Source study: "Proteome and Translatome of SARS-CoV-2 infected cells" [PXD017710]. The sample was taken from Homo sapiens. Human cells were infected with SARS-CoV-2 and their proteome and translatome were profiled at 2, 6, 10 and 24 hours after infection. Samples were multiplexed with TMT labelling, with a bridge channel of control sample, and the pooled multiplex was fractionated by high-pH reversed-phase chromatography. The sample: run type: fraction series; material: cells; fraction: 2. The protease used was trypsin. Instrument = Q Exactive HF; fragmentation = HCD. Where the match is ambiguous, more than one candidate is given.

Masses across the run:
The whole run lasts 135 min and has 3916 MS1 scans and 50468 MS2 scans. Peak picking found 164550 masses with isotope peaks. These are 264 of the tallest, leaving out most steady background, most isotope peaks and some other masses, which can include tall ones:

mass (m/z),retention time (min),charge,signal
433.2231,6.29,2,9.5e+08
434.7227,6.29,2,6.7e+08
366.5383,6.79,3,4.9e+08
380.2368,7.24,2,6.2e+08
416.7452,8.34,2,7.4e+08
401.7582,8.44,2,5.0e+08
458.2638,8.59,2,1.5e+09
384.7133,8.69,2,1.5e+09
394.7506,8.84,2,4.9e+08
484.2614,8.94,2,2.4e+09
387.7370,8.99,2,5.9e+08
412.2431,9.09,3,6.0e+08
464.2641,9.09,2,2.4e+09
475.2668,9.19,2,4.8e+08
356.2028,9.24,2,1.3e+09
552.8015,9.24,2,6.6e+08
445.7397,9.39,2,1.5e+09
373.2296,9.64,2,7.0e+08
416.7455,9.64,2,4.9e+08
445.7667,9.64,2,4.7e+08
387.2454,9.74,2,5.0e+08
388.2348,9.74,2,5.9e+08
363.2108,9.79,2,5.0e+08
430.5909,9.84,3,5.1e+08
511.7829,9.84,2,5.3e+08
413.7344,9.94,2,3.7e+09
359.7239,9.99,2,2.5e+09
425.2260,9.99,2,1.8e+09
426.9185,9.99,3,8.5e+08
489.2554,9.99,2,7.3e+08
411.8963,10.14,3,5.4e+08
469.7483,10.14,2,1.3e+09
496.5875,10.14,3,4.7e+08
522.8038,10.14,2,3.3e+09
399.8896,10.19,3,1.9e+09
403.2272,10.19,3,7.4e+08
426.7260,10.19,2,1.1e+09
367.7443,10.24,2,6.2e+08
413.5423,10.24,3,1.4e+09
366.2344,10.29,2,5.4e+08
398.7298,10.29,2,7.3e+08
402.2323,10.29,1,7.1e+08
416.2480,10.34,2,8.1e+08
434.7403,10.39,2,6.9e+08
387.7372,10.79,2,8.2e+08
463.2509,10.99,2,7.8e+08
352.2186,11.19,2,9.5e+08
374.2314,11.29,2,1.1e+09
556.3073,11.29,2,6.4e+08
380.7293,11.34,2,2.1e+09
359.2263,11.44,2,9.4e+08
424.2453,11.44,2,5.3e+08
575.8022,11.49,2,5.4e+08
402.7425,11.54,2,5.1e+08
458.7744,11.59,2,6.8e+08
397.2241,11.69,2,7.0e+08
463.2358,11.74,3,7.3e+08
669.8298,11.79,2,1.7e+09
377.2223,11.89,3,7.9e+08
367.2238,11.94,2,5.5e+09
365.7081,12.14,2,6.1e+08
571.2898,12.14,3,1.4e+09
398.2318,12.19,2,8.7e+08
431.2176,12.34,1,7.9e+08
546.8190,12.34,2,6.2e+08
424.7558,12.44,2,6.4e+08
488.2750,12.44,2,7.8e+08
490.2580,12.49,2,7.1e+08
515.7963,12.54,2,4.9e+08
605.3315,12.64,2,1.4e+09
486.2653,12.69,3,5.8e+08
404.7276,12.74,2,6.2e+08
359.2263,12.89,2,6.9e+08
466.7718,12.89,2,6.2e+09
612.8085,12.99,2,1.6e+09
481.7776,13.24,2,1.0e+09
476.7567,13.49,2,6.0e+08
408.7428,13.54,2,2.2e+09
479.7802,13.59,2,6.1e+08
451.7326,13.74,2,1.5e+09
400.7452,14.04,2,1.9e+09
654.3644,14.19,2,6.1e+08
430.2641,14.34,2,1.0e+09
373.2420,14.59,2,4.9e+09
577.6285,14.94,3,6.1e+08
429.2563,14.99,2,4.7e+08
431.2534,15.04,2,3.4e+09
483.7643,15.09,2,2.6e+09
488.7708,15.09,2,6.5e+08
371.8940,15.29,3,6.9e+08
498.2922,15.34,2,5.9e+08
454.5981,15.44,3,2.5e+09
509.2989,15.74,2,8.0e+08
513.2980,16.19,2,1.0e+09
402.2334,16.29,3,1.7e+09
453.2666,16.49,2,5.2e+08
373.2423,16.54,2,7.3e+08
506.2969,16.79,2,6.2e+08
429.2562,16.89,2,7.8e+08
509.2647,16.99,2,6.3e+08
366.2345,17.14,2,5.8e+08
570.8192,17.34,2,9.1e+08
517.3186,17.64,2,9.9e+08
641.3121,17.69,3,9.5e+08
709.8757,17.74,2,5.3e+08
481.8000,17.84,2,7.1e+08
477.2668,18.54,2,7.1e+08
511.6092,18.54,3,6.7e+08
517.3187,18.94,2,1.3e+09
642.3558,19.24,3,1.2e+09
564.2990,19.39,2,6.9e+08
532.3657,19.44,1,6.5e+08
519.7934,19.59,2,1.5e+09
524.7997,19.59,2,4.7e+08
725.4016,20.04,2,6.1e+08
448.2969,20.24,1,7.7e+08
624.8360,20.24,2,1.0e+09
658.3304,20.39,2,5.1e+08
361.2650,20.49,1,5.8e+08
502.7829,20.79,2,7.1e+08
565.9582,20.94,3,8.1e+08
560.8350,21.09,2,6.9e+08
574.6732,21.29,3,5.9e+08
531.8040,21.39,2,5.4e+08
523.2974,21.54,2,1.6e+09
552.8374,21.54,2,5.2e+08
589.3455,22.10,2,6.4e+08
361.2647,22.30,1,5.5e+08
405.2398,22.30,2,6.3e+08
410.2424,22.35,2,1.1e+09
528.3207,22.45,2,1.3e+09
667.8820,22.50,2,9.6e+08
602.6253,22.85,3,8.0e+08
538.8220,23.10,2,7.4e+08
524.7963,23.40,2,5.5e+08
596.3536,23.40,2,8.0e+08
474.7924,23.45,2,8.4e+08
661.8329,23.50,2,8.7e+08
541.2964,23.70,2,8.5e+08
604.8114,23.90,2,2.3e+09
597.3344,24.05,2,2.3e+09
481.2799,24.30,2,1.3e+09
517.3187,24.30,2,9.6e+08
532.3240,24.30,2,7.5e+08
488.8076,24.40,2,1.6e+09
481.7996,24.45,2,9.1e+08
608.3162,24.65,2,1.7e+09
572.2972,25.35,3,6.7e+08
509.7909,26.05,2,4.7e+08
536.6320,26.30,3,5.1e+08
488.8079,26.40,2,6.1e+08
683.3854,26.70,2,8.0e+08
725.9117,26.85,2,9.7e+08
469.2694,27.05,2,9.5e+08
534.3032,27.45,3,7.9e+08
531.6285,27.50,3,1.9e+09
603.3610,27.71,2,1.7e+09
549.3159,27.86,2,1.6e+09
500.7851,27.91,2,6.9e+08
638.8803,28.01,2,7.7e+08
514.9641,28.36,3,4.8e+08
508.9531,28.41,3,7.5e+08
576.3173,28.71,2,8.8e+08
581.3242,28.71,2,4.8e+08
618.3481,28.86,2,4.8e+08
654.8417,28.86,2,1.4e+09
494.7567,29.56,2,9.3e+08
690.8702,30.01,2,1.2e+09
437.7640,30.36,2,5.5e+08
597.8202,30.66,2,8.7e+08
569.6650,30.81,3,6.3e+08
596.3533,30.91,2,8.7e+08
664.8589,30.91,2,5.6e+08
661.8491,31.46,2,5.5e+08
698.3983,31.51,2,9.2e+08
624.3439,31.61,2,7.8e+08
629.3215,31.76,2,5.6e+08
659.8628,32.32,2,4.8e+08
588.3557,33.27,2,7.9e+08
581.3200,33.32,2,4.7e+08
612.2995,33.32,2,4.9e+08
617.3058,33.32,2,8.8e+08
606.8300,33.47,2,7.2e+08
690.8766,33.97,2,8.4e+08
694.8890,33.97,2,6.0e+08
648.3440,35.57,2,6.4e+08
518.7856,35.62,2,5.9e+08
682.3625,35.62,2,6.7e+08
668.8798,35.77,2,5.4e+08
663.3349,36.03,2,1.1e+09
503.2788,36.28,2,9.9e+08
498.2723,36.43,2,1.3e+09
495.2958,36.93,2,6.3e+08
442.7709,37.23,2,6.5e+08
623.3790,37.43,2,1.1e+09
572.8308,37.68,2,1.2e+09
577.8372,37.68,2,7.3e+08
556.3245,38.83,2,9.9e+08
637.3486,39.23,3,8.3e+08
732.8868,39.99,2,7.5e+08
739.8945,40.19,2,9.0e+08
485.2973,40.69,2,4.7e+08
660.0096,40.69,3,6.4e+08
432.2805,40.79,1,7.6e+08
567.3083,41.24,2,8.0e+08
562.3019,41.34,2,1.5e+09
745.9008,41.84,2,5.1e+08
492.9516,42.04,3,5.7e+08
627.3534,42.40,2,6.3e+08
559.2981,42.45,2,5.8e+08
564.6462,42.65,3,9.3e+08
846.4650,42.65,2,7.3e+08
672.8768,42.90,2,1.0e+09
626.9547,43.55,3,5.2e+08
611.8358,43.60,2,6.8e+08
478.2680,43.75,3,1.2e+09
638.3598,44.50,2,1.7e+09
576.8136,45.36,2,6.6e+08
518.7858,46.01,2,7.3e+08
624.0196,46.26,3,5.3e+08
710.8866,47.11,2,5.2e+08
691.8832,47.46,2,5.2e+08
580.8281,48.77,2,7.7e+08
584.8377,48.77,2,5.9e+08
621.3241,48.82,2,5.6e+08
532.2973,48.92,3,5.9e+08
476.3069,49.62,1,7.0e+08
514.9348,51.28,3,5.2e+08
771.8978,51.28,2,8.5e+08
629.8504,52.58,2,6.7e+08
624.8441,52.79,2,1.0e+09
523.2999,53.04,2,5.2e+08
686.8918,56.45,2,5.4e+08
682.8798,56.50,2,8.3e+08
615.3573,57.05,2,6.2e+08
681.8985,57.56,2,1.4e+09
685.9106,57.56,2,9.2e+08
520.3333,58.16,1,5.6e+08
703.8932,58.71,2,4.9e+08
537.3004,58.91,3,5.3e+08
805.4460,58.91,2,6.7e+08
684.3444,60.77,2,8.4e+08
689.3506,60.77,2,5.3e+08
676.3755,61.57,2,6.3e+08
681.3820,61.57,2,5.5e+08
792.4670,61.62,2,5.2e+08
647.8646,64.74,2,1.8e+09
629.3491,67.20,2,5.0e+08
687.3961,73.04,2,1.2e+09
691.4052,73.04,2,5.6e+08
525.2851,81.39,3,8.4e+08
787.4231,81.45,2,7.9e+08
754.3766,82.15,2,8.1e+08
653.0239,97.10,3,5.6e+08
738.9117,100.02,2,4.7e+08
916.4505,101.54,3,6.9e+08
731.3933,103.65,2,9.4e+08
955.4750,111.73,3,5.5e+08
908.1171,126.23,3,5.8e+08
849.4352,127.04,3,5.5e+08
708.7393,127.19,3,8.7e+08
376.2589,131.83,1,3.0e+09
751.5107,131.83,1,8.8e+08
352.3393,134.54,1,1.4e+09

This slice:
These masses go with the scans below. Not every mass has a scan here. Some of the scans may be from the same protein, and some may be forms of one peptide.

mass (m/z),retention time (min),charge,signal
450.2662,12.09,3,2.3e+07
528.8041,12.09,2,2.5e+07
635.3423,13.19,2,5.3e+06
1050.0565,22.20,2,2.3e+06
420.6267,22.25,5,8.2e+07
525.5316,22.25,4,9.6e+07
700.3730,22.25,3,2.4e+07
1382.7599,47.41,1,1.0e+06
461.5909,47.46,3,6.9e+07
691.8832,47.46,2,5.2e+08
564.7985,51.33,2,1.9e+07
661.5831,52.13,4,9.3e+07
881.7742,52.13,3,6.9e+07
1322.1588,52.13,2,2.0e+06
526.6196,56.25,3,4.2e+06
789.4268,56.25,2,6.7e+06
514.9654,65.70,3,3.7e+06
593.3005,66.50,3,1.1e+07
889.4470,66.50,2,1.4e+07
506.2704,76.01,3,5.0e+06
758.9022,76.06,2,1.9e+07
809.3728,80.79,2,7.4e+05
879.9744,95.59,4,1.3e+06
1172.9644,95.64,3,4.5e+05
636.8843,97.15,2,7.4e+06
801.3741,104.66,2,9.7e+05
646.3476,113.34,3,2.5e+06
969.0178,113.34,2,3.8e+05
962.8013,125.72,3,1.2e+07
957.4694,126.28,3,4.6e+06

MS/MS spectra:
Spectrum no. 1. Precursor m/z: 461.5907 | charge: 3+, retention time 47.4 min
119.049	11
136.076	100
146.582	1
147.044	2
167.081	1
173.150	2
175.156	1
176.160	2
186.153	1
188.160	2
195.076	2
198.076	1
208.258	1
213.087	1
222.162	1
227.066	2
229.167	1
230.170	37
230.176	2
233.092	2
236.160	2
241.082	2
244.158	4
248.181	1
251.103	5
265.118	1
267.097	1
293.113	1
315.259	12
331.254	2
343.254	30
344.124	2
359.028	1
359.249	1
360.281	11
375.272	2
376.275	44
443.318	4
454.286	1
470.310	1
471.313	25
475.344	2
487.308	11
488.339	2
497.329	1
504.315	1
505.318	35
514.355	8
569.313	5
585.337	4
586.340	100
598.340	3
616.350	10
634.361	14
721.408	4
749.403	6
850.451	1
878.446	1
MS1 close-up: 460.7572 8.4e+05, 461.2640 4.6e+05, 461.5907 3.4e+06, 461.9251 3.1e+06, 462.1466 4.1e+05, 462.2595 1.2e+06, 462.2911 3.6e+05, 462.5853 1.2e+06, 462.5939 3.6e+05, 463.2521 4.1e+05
Suggested sequence: [TMT6plex]-LQDYEEK[TMT6plex] (0.99)
Source protein: Ezrin (EZR, P15311)
Annotated peaks: 376.275 y1, 505.318 y2, 634.361 y3, 343.254 b1, 471.313 b2, 586.340 b3, 749.403 b4, 878.446 b5, 359.249 y1-NH3, 487.308 y2-H2O, 244.158 y2-H2O^2+, 616.350 y3-H2O, 454.286 b2-NH3, 569.313 b3-NH3, 315.259 a1, 443.318 a2, 721.408 a4, 850.451 a5, 265.118 internal-YE-CO, 293.113 internal-YE, 136.076 imm(Y), 230.170 tag ion

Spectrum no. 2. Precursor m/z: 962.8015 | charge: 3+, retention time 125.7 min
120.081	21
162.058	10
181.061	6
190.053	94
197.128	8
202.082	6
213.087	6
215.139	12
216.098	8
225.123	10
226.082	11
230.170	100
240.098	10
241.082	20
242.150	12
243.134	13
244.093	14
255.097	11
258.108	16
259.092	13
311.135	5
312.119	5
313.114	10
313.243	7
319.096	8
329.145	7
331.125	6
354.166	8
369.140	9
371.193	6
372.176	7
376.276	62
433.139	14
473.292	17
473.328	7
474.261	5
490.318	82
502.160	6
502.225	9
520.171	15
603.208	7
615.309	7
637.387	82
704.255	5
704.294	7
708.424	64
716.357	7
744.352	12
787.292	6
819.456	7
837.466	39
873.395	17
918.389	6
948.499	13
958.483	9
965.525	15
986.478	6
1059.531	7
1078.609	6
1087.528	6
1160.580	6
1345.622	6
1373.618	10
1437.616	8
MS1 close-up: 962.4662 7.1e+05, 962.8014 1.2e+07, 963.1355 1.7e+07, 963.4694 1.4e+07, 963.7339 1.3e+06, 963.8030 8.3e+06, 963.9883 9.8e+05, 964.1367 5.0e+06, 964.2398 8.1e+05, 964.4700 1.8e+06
Suggested sequence: [Acetyl]-M[Oxidation]ENSTTTISREELEELQEAFNK[TMT6plex] (0.99)
Source protein: Plastin-1 (PLS1, Q14651)
Annotated peaks: 376.276 y1, 490.318 y2, 637.387 y3, 708.424 y4, 837.466 y5, 965.525 y6, 1078.609 y7, 190.053 b1, 319.096 b2, 433.139 b3, 520.171 b4, 1437.616 b12, 473.292 y2-NH3, 819.456 y5-H2O, 948.499 y6-NH3, 474.261 y6-H2O^2+, 255.097 b2-CH4SO, 369.140 b3-CH4SO, 502.160 b4-H2O, 603.208 b5-H2O, 704.255 b6-H2O, 918.389 b8-H2O, 1373.618 b12-CH4SO, 162.058 a1, 197.128 internal-TI-H2O, 202.082 internal-NS, 215.139 internal-TI, 216.098 internal-EN-CO, 225.123 internal-EL-H2O, 226.082 internal-EN-H2O, 240.098 internal-QE-H2O, 241.082 internal-EE-H2O, 242.150 internal-LQ, 243.134 internal-EL, 244.093 internal-EN, 258.108 internal-QE, 259.092 internal-EE, 311.135 internal-QEA-H2O, 313.114 internal-ENS-H2O, 329.145 internal-QEA, 331.125 internal-ENS, 354.166 internal-EEL-H2O, 371.193 internal-ELQ, 372.176 internal-EEL, 502.225 internal-SREE, 120.081 imm(F), 230.170 tag ion

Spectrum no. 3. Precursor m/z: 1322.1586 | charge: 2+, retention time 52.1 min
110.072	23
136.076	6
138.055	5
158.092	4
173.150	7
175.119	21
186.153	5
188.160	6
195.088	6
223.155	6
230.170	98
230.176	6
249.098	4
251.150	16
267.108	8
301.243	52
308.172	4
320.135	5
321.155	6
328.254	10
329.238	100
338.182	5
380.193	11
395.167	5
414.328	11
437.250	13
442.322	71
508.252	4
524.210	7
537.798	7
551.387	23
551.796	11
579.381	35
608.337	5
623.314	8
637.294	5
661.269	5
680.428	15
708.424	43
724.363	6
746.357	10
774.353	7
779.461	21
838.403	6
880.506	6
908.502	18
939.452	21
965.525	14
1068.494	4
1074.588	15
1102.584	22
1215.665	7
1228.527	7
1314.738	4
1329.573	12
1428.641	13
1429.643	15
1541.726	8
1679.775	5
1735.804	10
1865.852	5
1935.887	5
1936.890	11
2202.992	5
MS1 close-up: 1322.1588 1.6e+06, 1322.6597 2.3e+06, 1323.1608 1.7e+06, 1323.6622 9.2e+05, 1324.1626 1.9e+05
Suggested sequence: [TMT6plex]-VLHEAEGHIVTC[Carbamidomethyl]ETNTGEVYR (0.99)
Source protein: Small nuclear ribonucleoprotein Sm D3 (SNRPD3, P62318)
Annotated peaks: 175.119 y1, 338.182 y2, 437.250 y3, 623.314 y5, 724.363 y6, 838.403 y7, 939.452 y8, 1068.494 y9, 1228.527 y10, 1329.573 y11, 1428.641 y12, 1541.726 y13, 1735.804 y15, 1935.887 y17, 329.238 b1, 442.322 b2, 579.381 b3, 708.424 b4, 779.461 b5, 908.502 b6, 965.525 b7, 1102.584 b8, 1215.665 b9, 1314.738 b10, 158.092 y1-NH3, 321.155 y2-NH3, 301.243 a1, 414.328 a2, 551.387 a3, 680.428 a4, 880.506 a6, 1074.588 a8, 195.088 internal-GH, 223.155 internal-LH-CO, 249.098 internal-HE-H2O, 251.150 internal-LH, 267.108 internal-HE, 308.172 internal-GHI, 380.193 internal-LHE, 395.167 internal-AEGH, 110.072 imm(H), 136.076 imm(Y), 230.170 tag ion, 1429.643 y12 iso1, 1936.890 y17 iso1

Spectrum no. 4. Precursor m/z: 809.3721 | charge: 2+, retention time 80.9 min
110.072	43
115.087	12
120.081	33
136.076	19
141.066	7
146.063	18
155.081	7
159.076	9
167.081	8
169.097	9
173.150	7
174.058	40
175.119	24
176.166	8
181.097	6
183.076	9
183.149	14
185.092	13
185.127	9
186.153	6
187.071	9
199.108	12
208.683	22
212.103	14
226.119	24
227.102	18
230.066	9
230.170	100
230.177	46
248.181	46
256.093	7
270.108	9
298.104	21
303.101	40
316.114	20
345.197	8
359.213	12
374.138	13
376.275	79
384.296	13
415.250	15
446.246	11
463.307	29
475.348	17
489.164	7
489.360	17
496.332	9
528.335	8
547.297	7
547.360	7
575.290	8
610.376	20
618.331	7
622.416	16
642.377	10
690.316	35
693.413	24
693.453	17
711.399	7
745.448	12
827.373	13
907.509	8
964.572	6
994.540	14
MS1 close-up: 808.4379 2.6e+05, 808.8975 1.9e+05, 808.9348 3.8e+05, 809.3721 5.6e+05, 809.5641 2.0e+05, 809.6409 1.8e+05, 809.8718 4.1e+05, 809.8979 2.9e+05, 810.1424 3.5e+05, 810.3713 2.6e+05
Suggested sequence: [Acetyl]-MEADASVDM[Oxidation]FSK[TMT6plex] (0.99)
Source protein: Thioredoxin domain-containing protein 9 (TXNDC9, O14530)
Annotated peaks: 376.275 y1, 463.307 y2, 610.376 y3, 174.058 b1, 303.101 b2, 374.138 b3, 489.164 b4, 693.413 y4-CH4SO, 907.509 y6-CH4SO, 994.540 y7-CH4SO, 146.063 a1, 298.104 internal-EAD-H2O, 316.114 internal-EAD, 120.081 imm(F), 230.170 tag ion

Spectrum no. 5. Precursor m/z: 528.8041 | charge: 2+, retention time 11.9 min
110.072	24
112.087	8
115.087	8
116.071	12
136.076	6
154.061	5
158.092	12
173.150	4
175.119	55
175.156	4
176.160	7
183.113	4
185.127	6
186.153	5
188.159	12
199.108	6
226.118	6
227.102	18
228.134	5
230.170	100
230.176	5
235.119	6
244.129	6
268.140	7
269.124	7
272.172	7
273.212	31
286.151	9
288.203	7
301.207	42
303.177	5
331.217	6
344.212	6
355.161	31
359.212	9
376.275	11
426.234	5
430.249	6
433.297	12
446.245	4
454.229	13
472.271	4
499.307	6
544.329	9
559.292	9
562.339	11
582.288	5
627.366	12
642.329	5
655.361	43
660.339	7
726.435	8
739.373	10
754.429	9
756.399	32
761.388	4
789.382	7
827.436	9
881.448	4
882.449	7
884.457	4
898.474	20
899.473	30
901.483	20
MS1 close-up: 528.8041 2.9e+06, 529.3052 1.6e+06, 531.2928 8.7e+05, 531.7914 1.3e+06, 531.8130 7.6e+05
Suggested sequence: [TMT6plex]-APEQVQR (0.85)
Source protein: 2-oxoglutarate dehydrogenase-like, mitochondrial (OGDHL, Q9ULD0)
Annotated peaks: 175.119 y1, 303.177 y2, 756.399 y6, 301.207 b1, 655.361 b4, 754.429 b5, 158.092 y1-NH3, 286.151 y2-NH3, 739.373 y6-NH3, 273.212 a1, 499.307 a3, 627.366 a4, 726.435 a5, 355.161 internal-PEQ, 454.229 internal-PEQV, 582.288 internal-PEQVQ, 112.087 imm(R-NH3), 230.170 tag ion

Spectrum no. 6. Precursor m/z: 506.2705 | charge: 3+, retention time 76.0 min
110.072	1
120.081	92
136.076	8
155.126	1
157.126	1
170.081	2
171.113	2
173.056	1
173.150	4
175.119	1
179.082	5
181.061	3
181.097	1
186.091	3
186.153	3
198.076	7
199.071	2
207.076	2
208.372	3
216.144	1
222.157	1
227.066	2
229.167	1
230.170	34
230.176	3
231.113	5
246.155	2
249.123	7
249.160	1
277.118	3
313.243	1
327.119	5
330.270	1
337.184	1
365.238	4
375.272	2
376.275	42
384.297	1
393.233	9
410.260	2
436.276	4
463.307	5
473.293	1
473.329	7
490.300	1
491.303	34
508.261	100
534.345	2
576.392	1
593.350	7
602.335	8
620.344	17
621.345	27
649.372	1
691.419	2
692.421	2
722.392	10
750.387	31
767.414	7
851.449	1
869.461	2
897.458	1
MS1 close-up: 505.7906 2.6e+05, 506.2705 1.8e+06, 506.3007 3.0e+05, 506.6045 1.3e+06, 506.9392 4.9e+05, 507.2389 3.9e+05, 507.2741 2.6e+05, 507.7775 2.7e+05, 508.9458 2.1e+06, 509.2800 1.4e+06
Suggested sequence: [TMT6plex]-YDIEFEDK[TMT6plex] (0.99)
Source protein: Neural cell adhesion molecule L1 (L1CAM, P32004)
Annotated peaks: 376.275 y1, 491.303 y2, 246.155 y2^2+, 620.344 y3, 767.414 y4, 337.184 y6^3+, 393.233 b1, 508.261 b2, 621.345 b3, 750.387 b4, 897.458 b5, 473.293 y2-H2O, 602.335 y3-H2O, 365.238 a1, 593.350 a3, 722.392 a4, 869.461 a5, 249.123 internal-EF-CO, 277.118 internal-EF, 120.081 imm(F), 136.076 imm(Y), 230.170 tag ion

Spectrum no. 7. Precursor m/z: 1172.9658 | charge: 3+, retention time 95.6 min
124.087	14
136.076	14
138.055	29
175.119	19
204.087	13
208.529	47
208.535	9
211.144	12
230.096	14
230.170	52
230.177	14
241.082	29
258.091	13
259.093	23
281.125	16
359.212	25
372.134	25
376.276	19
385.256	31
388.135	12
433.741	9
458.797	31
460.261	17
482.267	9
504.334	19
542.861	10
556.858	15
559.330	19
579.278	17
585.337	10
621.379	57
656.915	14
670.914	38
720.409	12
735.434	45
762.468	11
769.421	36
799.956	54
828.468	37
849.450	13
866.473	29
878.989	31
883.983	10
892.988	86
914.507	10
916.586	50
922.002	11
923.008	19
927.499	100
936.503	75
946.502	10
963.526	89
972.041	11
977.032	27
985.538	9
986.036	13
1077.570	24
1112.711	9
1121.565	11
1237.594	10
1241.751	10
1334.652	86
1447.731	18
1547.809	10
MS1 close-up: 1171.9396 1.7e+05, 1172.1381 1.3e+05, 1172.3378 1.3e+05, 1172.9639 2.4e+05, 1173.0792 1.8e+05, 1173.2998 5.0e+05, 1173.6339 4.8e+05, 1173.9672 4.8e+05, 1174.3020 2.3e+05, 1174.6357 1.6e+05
Suggested sequence: [TMT6plex]-ETVK[TMT6plex]PVEVEEGESVVLPC[Carbamidomethyl]NPPPSAEPLR (0.99)
Source protein: Neural cell adhesion molecule L1 (L1CAM, P32004)
Annotated peaks: 175.119 y1, 385.256 y3, 585.337 y5, 769.421 y7, 866.473 y8, 433.741 y8^2+, 963.526 y9, 482.267 y9^2+, 1077.570 y10, 1237.594 y11, 1334.652 y12, 1447.731 y13, 359.212 b1, 460.261 b2, 559.330 b3, 916.586 b4, 458.797 b4^2+, 1112.711 b6, 556.858 b6^2+, 1241.751 b7, 621.379 b7^2+, 670.914 b8^2+, 735.434 b9^2+, 799.956 b10^2+, 828.468 b11^2+, 892.988 b12^2+, 936.503 b13^2+, 986.036 b14^2+, 849.450 y8-NH3, 946.502 y9-NH3, 883.983 b12-H2O^2+, 927.499 b13-H2O^2+, 977.032 b14-H2O^2+, 211.144 internal-LP, 230.096 internal-PC[Carbamidomethyl]-CO, 241.082 internal-EE-H2O, 258.091 internal-PC[Carbamidomethyl], 259.093 internal-EE, 372.134 internal-PC[Carbamidomethyl]N, 579.278 internal-PPPSAE, 230.170 tag ion

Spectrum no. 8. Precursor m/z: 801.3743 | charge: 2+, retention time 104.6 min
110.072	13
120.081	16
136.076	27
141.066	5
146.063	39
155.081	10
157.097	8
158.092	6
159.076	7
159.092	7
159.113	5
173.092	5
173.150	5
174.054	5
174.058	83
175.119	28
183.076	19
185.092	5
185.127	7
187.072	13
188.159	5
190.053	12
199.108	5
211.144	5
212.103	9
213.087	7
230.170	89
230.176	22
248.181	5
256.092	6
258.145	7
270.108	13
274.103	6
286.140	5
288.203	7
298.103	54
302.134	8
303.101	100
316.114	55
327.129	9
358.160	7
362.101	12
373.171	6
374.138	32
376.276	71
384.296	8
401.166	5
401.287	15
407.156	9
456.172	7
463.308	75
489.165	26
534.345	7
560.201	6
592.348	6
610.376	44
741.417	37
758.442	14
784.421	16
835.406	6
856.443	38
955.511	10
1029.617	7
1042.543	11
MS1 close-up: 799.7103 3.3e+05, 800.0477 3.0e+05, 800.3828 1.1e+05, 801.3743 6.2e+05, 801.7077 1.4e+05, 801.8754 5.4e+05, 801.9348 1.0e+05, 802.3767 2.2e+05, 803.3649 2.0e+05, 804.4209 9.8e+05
Against scan 4, this peptide measures about 16.00 Da lighter. Recurring here: scan 4's b1, b2, b3, b4, y1, y2 and y3.
Suggested sequence: [Acetyl]-MEADASVDMFSK[TMT6plex] (0.99)
Source protein: Thioredoxin domain-containing protein 9 (TXNDC9, O14530)
Annotated peaks: 376.276 y1, 463.308 y2, 610.376 y3, 741.417 y4, 856.443 y5, 955.511 y6, 1042.543 y7, 174.058 b1, 303.101 b2, 374.138 b3, 489.165 b4, 560.201 b5, 146.063 a1, 141.066 internal-AS-H2O, 159.076 internal-AS, 187.072 internal-AD, 256.092 internal-DAS-H2O, 258.145 internal-ASV, 274.103 internal-DAS, 298.103 internal-EAD-H2O, 302.134 internal-SVD, 316.114 internal-EAD, 373.171 internal-DASV, 120.081 imm(F), 230.170 tag ion

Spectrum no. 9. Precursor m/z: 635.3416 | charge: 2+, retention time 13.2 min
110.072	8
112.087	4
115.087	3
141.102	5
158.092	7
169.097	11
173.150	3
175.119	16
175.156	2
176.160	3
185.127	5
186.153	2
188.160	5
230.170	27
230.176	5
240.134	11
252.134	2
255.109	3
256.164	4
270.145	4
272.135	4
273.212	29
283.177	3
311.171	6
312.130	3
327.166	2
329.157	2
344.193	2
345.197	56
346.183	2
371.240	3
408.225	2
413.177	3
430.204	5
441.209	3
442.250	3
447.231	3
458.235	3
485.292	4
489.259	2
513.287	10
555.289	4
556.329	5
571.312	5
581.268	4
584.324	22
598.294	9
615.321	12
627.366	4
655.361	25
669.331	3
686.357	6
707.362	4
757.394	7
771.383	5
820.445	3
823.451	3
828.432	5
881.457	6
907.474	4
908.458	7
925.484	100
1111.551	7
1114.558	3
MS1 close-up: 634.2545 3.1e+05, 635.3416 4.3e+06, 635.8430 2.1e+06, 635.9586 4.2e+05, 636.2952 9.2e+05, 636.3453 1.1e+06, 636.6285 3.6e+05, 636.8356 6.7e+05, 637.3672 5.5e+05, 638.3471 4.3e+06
Suggested sequence: [TMT6plex]-DPAAAPATGNR (0.99)
Source protein: 2-oxoglutarate dehydrogenase-like, mitochondrial (OGDHL, Q9ULD0)
Annotated peaks: 175.119 y1, 346.183 y3, 447.231 y4, 615.321 y6, 686.357 y7, 757.394 y8, 828.432 y9, 925.484 y10, 345.197 b1, 442.250 b2, 513.287 b3, 584.324 b4, 655.361 b5, 823.451 b7, 158.092 y1-NH3, 272.135 y2-NH3, 329.157 y3-NH3, 430.204 y4-NH3, 598.294 y6-NH3, 669.331 y7-NH3, 907.474 y10-H2O, 908.458 y10-NH3, 485.292 a3, 556.329 a4, 627.366 a5, 141.102 internal-PA-CO, 169.097 internal-PA, 240.134 internal-PAA, 252.134 internal-PAT-H2O, 270.145 internal-PAT, 311.171 internal-PAAA, 327.166 internal-PATG, 408.225 internal-PAAAP, 441.209 internal-PATGN, 112.087 imm(R-NH3), 230.170 tag ion

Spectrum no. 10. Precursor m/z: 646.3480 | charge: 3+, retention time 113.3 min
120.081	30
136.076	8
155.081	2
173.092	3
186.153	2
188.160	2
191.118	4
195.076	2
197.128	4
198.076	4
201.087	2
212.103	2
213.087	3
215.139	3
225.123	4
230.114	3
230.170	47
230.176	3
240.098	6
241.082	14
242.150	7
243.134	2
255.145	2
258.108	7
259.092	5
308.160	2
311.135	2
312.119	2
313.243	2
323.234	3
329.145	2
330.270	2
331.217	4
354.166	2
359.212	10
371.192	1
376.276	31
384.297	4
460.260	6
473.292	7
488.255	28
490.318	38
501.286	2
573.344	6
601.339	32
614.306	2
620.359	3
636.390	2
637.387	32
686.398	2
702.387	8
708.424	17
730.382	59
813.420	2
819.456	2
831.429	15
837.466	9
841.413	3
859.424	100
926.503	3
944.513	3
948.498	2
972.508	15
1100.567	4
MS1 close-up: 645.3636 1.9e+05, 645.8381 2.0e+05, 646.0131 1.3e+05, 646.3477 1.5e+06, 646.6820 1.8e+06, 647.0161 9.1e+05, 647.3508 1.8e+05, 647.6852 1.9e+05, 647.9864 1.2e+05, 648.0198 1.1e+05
Relative to scan 2, the neutral mass is about 949.36 Da lighter. The peaks in common include scan 2's y1, y2, y3, y4 and y5. Shifted by that mass: that scan's b12 to 488.255 (b2 here).
Suggested sequence: [TMT6plex]-EELEELQEAFNK[TMT6plex] (0.99)
Source protein: Plastin-1 (PLS1, Q14651)
Annotated peaks: 376.276 y1, 490.318 y2, 637.387 y3, 708.424 y4, 837.466 y5, 359.212 b1, 488.255 b2, 601.339 b3, 730.382 b4, 859.424 b5, 972.508 b6, 1100.567 b7, 473.292 y2-NH3, 620.359 y3-NH3, 819.456 y5-H2O, 948.498 y6-NH3, 841.413 b5-H2O, 331.217 a1, 460.260 a2, 573.344 a3, 702.387 a4, 831.429 a5, 944.513 a6, 173.092 internal-EA-CO, 201.087 internal-EA, 215.139 internal-EL-CO, 225.123 internal-EL-H2O, 230.114 internal-QE-CO, 240.098 internal-QE-H2O, 241.082 internal-EE-H2O, 242.150 internal-LQ, 243.134 internal-EL, 258.108 internal-QE, 259.092 internal-EE, 311.135 internal-QEA-H2O, 329.145 internal-QEA, 371.192 internal-ELQ, 120.081 imm(F), 230.170 tag ion

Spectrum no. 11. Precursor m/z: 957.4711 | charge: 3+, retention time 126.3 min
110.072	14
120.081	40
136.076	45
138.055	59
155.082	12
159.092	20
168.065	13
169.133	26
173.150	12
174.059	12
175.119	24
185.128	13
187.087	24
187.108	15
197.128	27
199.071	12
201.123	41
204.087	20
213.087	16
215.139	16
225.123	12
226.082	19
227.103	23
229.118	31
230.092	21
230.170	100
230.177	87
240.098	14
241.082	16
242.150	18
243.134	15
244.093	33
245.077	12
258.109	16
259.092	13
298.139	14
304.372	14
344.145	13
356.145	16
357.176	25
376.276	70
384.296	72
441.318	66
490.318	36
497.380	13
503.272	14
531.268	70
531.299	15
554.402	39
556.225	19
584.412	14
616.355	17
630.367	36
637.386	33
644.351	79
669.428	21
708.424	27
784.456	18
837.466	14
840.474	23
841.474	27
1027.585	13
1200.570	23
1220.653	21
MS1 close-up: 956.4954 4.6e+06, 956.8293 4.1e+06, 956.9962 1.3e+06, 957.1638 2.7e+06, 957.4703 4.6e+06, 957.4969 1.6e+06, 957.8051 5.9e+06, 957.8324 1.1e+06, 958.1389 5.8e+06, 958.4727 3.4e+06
Against scan 2, the neutral mass is about 15.99 Da lighter. The peaks in common include scan 2's y1, y2, y3, y4 and y5. Moved by the same mass: scan 2's b1 to 174.059.
Suggested sequence: [Acetyl]-MENSTTTISREELEELQEAFNK[TMT6plex] (0.90)
Source protein: Plastin-1 (PLS1, Q14651)
Annotated peaks: 376.276 y1, 490.318 y2, 637.386 y3, 708.424 y4, 837.466 y5, 174.059 b1, 531.299 y7-NH3^2+, 120.081 imm(F), 230.170 tag ion

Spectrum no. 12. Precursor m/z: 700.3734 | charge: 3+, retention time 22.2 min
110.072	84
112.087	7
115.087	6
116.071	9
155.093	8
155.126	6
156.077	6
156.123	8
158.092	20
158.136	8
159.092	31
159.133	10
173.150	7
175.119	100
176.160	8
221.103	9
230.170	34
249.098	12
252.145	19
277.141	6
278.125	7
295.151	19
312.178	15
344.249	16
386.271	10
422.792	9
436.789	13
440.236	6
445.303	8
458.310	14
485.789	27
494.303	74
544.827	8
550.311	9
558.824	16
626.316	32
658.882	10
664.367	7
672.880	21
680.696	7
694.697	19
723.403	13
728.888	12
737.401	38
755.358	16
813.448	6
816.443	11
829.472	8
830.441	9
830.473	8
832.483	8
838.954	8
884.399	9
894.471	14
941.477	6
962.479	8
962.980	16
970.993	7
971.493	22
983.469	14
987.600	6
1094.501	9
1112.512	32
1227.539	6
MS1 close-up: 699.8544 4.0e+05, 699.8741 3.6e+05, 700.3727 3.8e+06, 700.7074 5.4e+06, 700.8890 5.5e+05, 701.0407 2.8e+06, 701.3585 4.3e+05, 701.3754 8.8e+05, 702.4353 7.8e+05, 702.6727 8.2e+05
Suggested sequence: [TMT6plex]-RK[TMT6plex]EDEVEEWQHR (0.99)
Source protein: Ezrin (EZR, P15311)
Annotated peaks: 175.119 y1, 312.178 y2, 440.236 y3, 626.316 y4, 755.358 y5, 884.399 y6, 983.469 y7, 1112.512 y8, 1227.539 y9, 386.271 b1, 436.789 b3^2+, 987.600 b4, 494.303 b4^2+, 558.824 b5^2+, 672.880 b7^2+, 737.401 b8^2+, 830.441 b9^2+, 894.471 b10^2+, 158.092 y1-NH3, 295.151 y2-NH3, 1094.501 y8-H2O, 485.789 b4-NH3^2+, 550.311 b5-NH3^2+, 664.367 b7-NH3^2+, 728.888 b8-NH3^2+, 694.697 prec-NH3^3+, 110.072 imm(H), 112.087 imm(R-NH3), 159.092 imm(W), 230.170 tag ion

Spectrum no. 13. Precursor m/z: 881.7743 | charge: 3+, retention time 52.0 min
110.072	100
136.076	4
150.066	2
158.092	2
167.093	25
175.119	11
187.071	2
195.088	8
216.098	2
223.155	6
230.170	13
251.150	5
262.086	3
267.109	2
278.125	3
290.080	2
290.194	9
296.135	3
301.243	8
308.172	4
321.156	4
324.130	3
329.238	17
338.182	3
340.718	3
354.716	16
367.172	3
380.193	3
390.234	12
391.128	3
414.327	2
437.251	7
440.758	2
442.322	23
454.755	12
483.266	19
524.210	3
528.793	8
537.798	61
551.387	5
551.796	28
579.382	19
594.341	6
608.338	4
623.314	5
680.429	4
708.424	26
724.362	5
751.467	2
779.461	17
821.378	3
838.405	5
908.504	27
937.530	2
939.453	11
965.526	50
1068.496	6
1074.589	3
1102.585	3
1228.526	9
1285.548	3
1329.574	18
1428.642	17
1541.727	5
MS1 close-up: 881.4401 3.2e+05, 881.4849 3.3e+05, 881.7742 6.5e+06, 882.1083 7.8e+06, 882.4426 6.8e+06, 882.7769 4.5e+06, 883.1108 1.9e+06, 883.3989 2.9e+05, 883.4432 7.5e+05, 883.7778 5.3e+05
Same neutral mass as scan 3, at another charge and at about the same time. The peaks in common include that scan's y6, y7, y8, y9, y10, y11, y12 and y13.
Suggested sequence: [TMT6plex]-VLHEAEGHIVTC[Carbamidomethyl]ETNTGEVYR (0.99)
Source protein: Small nuclear ribonucleoprotein Sm D3 (SNRPD3, P62318)
Annotated peaks: 175.119 y1, 338.182 y2, 437.251 y3, 623.314 y5, 724.362 y6, 838.405 y7, 939.453 y8, 1068.496 y9, 1228.526 y10, 1329.574 y11, 1428.642 y12, 1541.727 y13, 329.238 b1, 442.322 b2, 579.382 b3, 290.194 b3^2+, 708.424 b4, 354.716 b4^2+, 779.461 b5, 390.234 b5^2+, 908.504 b6, 454.755 b6^2+, 965.526 b7, 483.266 b7^2+, 1102.585 b8, 551.796 b8^2+, 608.338 b9^2+, 158.092 y1-NH3, 321.156 y2-NH3, 821.378 y7-NH3, 301.243 a1, 414.327 a2, 551.387 a3, 680.429 a4, 751.467 a5, 937.530 a7, 1074.589 a8, 167.093 internal-GH-CO, 187.071 internal-EG, 195.088 internal-GH, 216.098 internal-TN, 223.155 internal-LH-CO, 251.150 internal-LH, 262.086 internal-TC[Carbamidomethyl], 267.109 internal-HE, 290.080 internal-C[Carbamidomethyl]E, 308.172 internal-GHI, 324.130 internal-EGH, 380.193 internal-LHE, 391.128 internal-TC[Carbamidomethyl]E, 110.072 imm(H), 136.076 imm(Y), 230.170 tag ion

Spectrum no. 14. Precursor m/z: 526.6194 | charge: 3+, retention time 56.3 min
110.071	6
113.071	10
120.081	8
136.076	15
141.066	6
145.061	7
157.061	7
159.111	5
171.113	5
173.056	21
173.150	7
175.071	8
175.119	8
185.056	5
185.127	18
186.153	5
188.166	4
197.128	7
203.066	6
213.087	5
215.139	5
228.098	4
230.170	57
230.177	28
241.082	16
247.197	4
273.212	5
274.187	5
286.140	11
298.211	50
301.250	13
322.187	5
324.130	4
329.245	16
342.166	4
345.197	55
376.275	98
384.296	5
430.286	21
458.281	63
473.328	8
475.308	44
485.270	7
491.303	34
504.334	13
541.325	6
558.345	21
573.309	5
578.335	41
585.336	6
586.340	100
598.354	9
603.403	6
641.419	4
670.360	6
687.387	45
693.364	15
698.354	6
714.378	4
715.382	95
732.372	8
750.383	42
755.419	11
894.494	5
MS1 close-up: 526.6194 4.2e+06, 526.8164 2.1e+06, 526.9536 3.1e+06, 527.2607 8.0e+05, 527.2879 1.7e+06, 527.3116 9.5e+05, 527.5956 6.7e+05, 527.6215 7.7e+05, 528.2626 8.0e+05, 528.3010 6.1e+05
Suggested sequence: [TMT6plex]-DLQELGDSDK[TMT6plex] (0.99)
Source protein: Neural cell adhesion molecule L1 (L1CAM, P32004)
Annotated peaks: 376.275 y1, 491.303 y2, 578.335 y3, 693.364 y4, 750.383 y5, 345.197 b1, 458.281 b2, 586.340 b3, 715.382 b4, 732.372 y5-H2O, 698.354 b4-NH3, 430.286 a2, 558.345 a3, 687.387 a4, 145.061 internal-GD-CO, 171.113 internal-LG, 173.056 internal-GD, 175.071 internal-DS-CO, 185.056 internal-DS-H2O, 203.066 internal-DS, 286.140 internal-LGD, 230.170 tag ion

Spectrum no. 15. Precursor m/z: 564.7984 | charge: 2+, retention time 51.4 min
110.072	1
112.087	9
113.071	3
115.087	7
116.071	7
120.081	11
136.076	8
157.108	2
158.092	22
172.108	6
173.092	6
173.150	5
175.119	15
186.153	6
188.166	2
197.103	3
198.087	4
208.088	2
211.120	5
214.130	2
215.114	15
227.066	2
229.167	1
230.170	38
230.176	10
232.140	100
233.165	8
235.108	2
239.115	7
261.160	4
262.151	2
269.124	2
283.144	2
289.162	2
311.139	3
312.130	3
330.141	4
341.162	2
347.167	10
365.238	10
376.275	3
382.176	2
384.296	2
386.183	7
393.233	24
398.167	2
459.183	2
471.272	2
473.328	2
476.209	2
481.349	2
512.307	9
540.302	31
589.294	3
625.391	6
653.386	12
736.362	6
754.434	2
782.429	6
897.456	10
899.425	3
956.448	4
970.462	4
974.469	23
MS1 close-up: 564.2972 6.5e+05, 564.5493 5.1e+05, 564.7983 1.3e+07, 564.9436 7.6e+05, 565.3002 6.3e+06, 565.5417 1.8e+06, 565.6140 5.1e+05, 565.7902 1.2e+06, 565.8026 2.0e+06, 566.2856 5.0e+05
Suggested sequence: [TMT6plex]-YFIEDGR (0.99)
Source protein: Neural cell adhesion molecule L1 (L1CAM, P32004)
Annotated peaks: 175.119 y1, 232.140 y2, 347.167 y3, 476.209 y4, 589.294 y5, 736.362 y6, 393.233 b1, 540.302 b2, 653.386 b3, 782.429 b4, 897.456 b5, 157.108 y1-H2O, 158.092 y1-NH3, 214.130 y2-H2O, 215.114 y2-NH3, 330.141 y3-NH3, 459.183 y4-NH3, 365.238 a1, 512.307 a2, 625.391 a3, 754.434 a4, 233.165 internal-FI-CO, 261.160 internal-FI, 112.087 imm(R-NH3), 120.081 imm(F), 136.076 imm(Y), 230.170 tag ion

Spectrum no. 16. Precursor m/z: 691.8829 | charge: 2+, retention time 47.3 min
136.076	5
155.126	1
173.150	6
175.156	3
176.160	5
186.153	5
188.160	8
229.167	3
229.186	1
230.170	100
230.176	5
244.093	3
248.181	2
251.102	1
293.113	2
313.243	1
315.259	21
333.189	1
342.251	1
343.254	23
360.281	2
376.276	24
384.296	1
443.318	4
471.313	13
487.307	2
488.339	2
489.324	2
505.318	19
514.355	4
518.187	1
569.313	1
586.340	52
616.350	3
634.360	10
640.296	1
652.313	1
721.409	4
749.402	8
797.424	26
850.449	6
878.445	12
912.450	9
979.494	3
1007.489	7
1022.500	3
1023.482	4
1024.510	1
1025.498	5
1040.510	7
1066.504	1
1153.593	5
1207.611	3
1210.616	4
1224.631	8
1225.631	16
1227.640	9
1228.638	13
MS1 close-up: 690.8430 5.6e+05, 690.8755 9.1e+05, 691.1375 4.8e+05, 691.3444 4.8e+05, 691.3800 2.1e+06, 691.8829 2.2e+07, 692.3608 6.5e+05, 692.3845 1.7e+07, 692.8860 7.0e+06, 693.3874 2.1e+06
The same neutral mass as scan 1, in a different charge state and at about the same time. The peaks in common include that scan's b1, b2, b3, b4, b5, y1, y2 and y3.
Suggested sequence: [TMT6plex]-LQDYEEK[TMT6plex] (0.99)
Source protein: Ezrin (EZR, P15311)
Annotated peaks: 376.276 y1, 505.318 y2, 634.360 y3, 797.424 y4, 912.450 y5, 1040.510 y6, 343.254 b1, 471.313 b2, 586.340 b3, 749.402 b4, 878.445 b5, 1007.489 b6, 487.307 y2-H2O, 616.350 y3-H2O, 1022.500 y6-H2O, 1023.482 y6-NH3, 569.313 b3-NH3, 315.259 a1, 443.318 a2, 721.409 a4, 850.449 a5, 979.494 a6, 244.093 internal-QD, 293.113 internal-YE, 136.076 imm(Y), 230.170 tag ion

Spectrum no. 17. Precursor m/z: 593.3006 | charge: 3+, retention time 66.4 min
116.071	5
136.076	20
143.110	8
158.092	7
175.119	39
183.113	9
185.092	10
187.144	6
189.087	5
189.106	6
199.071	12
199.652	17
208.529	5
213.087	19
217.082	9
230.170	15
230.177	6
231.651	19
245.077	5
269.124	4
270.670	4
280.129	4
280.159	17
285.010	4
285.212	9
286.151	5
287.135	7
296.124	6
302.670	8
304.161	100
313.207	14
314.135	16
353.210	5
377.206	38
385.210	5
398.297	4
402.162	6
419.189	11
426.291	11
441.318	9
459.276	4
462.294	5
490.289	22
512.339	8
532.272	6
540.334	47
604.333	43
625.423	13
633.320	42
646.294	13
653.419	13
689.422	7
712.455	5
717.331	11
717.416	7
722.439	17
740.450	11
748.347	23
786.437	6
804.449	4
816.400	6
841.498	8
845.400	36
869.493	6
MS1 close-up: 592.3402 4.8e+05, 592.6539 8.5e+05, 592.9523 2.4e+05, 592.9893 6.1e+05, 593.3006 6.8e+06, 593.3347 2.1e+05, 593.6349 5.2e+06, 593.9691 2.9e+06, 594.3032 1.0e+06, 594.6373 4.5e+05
Suggested sequence: [TMT6plex]-M[Oxidation]INLSEPDTIDER (0.99)
Source protein: Plastin-1 (PLS1, Q14651)
Annotated peaks: 175.119 y1, 304.161 y2, 419.189 y3, 532.272 y4, 633.320 y5, 748.347 y6, 845.400 y7, 377.206 b1, 490.289 b2, 604.333 b3, 717.416 b4, 804.449 b5, 158.092 y1-NH3, 286.151 y2-H2O, 287.135 y2-NH3, 402.162 y3-NH3, 426.291 b2-CH4SO, 540.334 b3-CH4SO, 653.419 b4-CH4SO, 740.450 b5-CH4SO, 786.437 b5-H2O, 869.493 b6-CH4SO, 462.294 a2, 689.422 a4, 185.092 internal-PD-CO, 189.087 internal-SE-CO, 199.071 internal-SE-H2O, 213.087 internal-PD, 217.082 internal-SE, 245.077 internal-DE, 296.124 internal-SEP-H2O, 314.135 internal-SEP, 230.170 tag ion

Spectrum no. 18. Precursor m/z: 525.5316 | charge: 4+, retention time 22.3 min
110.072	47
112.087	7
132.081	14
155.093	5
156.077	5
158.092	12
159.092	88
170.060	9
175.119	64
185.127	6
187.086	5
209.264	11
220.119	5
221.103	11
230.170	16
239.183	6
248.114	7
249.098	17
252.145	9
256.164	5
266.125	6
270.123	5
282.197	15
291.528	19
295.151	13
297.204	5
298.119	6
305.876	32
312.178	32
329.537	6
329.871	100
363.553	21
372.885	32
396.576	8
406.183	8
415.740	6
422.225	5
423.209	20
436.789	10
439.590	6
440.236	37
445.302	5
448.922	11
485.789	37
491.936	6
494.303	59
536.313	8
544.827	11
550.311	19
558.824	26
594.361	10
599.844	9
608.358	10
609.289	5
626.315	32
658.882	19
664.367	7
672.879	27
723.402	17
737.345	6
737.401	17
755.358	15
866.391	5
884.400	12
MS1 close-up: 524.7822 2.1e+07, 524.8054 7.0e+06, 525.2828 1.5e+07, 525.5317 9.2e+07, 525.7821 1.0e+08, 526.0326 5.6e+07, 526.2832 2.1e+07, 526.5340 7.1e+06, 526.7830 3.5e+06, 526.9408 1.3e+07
The same neutral mass as scan 12, at another charge and at about the same time. The peaks in common include scan 12's b7^2+, b8^2+, y1, y2, y3, y4, y5 and y6.
Suggested sequence: [TMT6plex]-RK[TMT6plex]EDEVEEWQHR (0.99)
Source protein: Ezrin (EZR, P15311)
Annotated peaks: 175.119 y1, 312.178 y2, 440.236 y3, 626.315 y4, 755.358 y5, 884.400 y6, 436.789 b3^2+, 291.528 b3^3+, 494.303 b4^2+, 329.871 b4^3+, 558.824 b5^2+, 372.885 b5^3+, 608.358 b6^2+, 672.879 b7^2+, 448.922 b7^3+, 737.401 b8^2+, 491.936 b8^3+, 158.092 y1-NH3, 295.151 y2-NH3, 422.225 y3-H2O, 423.209 y3-NH3, 609.289 y4-NH3, 737.345 y5-H2O, 866.391 y6-H2O, 485.789 b4-NH3^2+, 550.311 b5-NH3^2+, 599.844 b6-NH3^2+, 664.367 b7-NH3^2+, 266.125 internal-QH, 110.072 imm(H), 112.087 imm(R-NH3), 159.092 imm(W), 230.170 tag ion

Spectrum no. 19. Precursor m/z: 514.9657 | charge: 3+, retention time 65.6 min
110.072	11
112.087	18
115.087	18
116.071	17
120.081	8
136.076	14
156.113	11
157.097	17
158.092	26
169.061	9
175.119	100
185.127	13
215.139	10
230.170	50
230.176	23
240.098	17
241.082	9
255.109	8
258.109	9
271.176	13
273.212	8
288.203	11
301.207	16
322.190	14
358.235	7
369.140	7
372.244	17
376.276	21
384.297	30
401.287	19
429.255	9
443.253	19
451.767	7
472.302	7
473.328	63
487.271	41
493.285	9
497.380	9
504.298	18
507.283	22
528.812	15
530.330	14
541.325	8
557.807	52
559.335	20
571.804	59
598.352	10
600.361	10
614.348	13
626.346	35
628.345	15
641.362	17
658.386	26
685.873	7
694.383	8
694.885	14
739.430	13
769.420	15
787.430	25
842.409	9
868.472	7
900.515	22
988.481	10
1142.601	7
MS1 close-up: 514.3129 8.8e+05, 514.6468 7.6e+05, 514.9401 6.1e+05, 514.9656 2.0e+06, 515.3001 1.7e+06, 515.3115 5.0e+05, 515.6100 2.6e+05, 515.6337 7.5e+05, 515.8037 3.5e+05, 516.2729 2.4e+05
Suggested sequence: [TMT6plex]-AADRLEQELLR (0.99)
Source protein: Coiled-coil domain-containing protein 137 (CCDC137, Q6PK04)
Annotated peaks: 175.119 y1, 288.203 y2, 401.287 y3, 530.330 y4, 658.386 y5, 787.430 y6, 900.515 y7, 528.812 y8^2+, 301.207 b1, 372.244 b2, 487.271 b3, 322.190 b4^2+, 443.253 b6^2+, 507.283 b7^2+, 1142.601 b8, 571.804 b8^2+, 628.345 b9^2+, 158.092 y1-NH3, 271.176 y2-NH3, 641.362 y5-NH3, 769.420 y6-H2O, 626.346 b4-NH3, 739.430 b5-NH3, 868.472 b6-NH3, 273.212 a1, 240.098 internal-EQ-H2O, 258.109 internal-EQ, 112.087 imm(R-NH3), 230.170 tag ion

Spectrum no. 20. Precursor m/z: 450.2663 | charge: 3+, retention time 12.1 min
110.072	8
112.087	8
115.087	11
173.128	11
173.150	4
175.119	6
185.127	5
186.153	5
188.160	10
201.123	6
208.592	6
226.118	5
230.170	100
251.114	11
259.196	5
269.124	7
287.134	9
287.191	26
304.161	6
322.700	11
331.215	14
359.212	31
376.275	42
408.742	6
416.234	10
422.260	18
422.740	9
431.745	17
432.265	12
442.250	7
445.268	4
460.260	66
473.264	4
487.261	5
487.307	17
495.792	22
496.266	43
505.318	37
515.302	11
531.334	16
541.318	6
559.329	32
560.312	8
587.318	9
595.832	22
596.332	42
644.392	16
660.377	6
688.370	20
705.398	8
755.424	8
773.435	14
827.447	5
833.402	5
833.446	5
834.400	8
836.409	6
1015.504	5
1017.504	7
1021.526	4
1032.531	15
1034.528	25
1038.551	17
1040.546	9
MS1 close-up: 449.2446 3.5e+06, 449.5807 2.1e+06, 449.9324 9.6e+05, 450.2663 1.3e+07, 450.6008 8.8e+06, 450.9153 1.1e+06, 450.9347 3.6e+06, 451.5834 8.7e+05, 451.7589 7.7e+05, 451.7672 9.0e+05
Suggested sequence: [TMT6plex]-ETVEREK[TMT6plex] (0.99)
Source protein: Ezrin (EZR, P15311)
Annotated peaks: 376.275 y1, 505.318 y2, 331.215 y3^2+, 445.268 y5^2+, 495.792 y6^2+, 359.212 b1, 460.260 b2, 559.329 b3, 688.370 b4, 422.740 b5^2+, 487.261 b6^2+, 487.307 y2-H2O, 644.392 y3-NH3, 322.700 y3-NH3^2+, 773.435 y4-NH3, 442.250 b2-H2O, 541.318 b3-H2O, 827.447 b5-NH3, 432.265 a2, 531.334 a3, 660.377 a4, 173.128 internal-TV-CO, 201.123 internal-TV, 112.087 imm(R-NH3), 230.170 tag ion

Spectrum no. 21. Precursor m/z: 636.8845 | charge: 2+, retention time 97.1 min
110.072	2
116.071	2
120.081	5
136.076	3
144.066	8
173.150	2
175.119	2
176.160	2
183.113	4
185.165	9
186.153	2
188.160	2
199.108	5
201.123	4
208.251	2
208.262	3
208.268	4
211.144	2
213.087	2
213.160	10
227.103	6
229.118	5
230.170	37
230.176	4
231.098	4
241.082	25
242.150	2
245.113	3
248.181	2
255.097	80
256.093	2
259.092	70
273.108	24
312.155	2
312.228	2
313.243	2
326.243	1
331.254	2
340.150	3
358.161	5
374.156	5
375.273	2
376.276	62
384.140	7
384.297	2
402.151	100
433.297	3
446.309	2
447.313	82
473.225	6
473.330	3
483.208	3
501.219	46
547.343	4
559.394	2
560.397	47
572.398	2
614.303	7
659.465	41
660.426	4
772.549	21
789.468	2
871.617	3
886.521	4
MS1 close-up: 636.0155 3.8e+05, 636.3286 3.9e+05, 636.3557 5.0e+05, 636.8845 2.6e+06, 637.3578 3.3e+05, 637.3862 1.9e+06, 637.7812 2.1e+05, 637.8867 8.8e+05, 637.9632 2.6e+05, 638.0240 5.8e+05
Suggested sequence: [Acetyl]-TEEVIVIAK[TMT6plex] (0.99)
Source protein: Cytoplasmic protein NCK2 (NCK2, O43639)
Annotated peaks: 376.276 y1, 447.313 y2, 560.397 y3, 659.465 y4, 772.549 y5, 871.617 y6, 144.066 b1, 273.108 b2, 402.151 b3, 501.219 b4, 614.303 b5, 255.097 b2-H2O, 384.140 b3-H2O, 483.208 b4-H2O, 116.071 a1, 245.113 a2, 374.156 a3, 473.225 a4, 185.165 internal-VI-CO, 201.123 internal-EV-CO, 213.160 internal-VI, 229.118 internal-EV, 231.098 internal-EE-CO, 241.082 internal-EE-H2O, 259.092 internal-EE, 312.228 internal-VIV, 326.243 internal-IVI, 340.150 internal-EEV-H2O, 358.161 internal-EEV, 230.170 tag ion

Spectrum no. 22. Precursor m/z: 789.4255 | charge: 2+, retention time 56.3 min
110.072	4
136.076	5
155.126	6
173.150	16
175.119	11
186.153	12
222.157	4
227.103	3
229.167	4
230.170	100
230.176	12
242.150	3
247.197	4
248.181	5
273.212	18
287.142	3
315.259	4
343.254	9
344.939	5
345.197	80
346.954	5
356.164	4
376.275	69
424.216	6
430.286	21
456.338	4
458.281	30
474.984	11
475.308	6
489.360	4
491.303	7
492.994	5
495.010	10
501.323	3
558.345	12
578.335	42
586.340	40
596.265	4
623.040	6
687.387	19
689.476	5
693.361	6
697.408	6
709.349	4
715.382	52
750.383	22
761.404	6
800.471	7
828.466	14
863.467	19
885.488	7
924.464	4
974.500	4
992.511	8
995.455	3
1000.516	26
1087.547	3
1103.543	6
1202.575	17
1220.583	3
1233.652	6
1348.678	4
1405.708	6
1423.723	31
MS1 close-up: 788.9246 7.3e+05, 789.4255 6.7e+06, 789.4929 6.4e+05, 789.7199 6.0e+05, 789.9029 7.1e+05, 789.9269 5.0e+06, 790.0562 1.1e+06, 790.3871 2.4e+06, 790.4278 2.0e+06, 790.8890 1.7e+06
The same neutral mass as scan 14, at another charge and at about the same time. Recurring here: scan 14's b2, b3, b4, y1, y2, y3, y4 and y5.
Suggested sequence: [TMT6plex]-DLQELGDSDK[TMT6plex] (0.99)
Source protein: Neural cell adhesion molecule L1 (L1CAM, P32004)
Annotated peaks: 376.275 y1, 491.303 y2, 578.335 y3, 693.361 y4, 750.383 y5, 863.467 y6, 992.511 y7, 1233.652 y9, 345.197 b1, 458.281 b2, 586.340 b3, 715.382 b4, 828.466 b5, 885.488 b6, 1000.516 b7, 1087.547 b8, 1202.575 b9, 974.500 y7-H2O, 1103.543 y8-NH3, 430.286 a2, 558.345 a3, 687.387 a4, 800.471 a5, 242.150 internal-LQ, 230.170 tag ion

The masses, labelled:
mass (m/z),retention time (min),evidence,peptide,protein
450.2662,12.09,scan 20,[TMT6plex]-ETVEREK[TMT6plex],EZR
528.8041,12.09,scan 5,[TMT6plex]-APEQVQR,OGDHL
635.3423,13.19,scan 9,[TMT6plex]-DPAAAPATGNR,OGDHL
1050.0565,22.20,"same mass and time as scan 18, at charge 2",[TMT6plex]-RK[TMT6plex]EDEVEEWQHR,EZR
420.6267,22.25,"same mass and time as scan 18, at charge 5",[TMT6plex]-RK[TMT6plex]EDEVEEWQHR,EZR
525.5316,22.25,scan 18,[TMT6plex]-RK[TMT6plex]EDEVEEWQHR,EZR
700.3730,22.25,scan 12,[TMT6plex]-RK[TMT6plex]EDEVEEWQHR,EZR
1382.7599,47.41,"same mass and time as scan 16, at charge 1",[TMT6plex]-LQDYEEK[TMT6plex],EZR
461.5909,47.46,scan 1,[TMT6plex]-LQDYEEK[TMT6plex],EZR
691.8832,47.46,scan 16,[TMT6plex]-LQDYEEK[TMT6plex],EZR
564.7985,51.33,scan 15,[TMT6plex]-YFIEDGR,L1CAM
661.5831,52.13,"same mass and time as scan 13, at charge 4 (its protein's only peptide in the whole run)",[TMT6plex]-VLHEAEGHIVTC[Carbamidomethyl]ETNTGEVYR,SNRPD3 (rests on one peptide)
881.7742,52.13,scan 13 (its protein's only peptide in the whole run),[TMT6plex]-VLHEAEGHIVTC[Carbamidomethyl]ETNTGEVYR,SNRPD3 (rests on one peptide)
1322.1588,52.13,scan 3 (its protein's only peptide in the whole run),[TMT6plex]-VLHEAEGHIVTC[Carbamidomethyl]ETNTGEVYR,SNRPD3 (rests on one peptide)
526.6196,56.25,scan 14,[TMT6plex]-DLQELGDSDK[TMT6plex],L1CAM
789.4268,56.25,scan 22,[TMT6plex]-DLQELGDSDK[TMT6plex],L1CAM
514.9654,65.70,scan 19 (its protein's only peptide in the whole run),[TMT6plex]-AADRLEQELLR,CCDC137 (rests on one peptide)
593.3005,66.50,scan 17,[TMT6plex]-M[Oxidation]INLSEPDTIDER,PLS1
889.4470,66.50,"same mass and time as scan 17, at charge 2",[TMT6plex]-M[Oxidation]INLSEPDTIDER,PLS1
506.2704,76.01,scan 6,[TMT6plex]-YDIEFEDK[TMT6plex],L1CAM
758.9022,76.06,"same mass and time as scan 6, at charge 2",[TMT6plex]-YDIEFEDK[TMT6plex],L1CAM
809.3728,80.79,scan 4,[Acetyl]-MEADASVDM[Oxidation]FSK[TMT6plex],TXNDC9
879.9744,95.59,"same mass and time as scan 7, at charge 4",[TMT6plex]-ETVK[TMT6plex]PVEVEEGESVVLPC[Carbamidomethyl]NPPPSAEPLR,L1CAM
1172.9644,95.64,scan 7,[TMT6plex]-ETVK[TMT6plex]PVEVEEGESVVLPC[Carbamidomethyl]NPPPSAEPLR,L1CAM
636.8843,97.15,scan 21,[Acetyl]-TEEVIVIAK[TMT6plex],NCK2
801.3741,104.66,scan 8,[Acetyl]-MEADASVDMFSK[TMT6plex],TXNDC9
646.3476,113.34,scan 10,[TMT6plex]-EELEELQEAFNK[TMT6plex],PLS1
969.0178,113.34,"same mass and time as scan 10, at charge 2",[TMT6plex]-EELEELQEAFNK[TMT6plex],PLS1
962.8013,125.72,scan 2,[Acetyl]-M[Oxidation]ENSTTTISREELEELQEAFNK[TMT6plex],PLS1
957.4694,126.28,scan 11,[Acetyl]-MENSTTTISREELEELQEAFNK[TMT6plex],PLS1

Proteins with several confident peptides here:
- Scans 1, 12, 16, 18 and 20: 3 peptides of Ezrin (EZR, P15311). These scans cover residues 331-337, 351-357 and 437-448 of its 586 residues.
- Scans 2, 10, 11 and 17: 3 peptides of Plastin-1 (PLS1, Q14651). These scans cover residues 1-22 and 168-180 of its 629 residues.
- Scans 5 and 9: 2 peptides of 2-oxoglutarate dehydrogenase-like, mitochondrial (OGDHL, Q9ULD0). These scans cover residues 880-886 and 975-985 of its 1010 residues.
- Scans 6, 7, 14, 15 and 22: 4 peptides of Neural cell adhesion molecule L1 (L1CAM, P32004). These scans cover residues 141-168, 559-575 and 648-655 of its 1257 residues.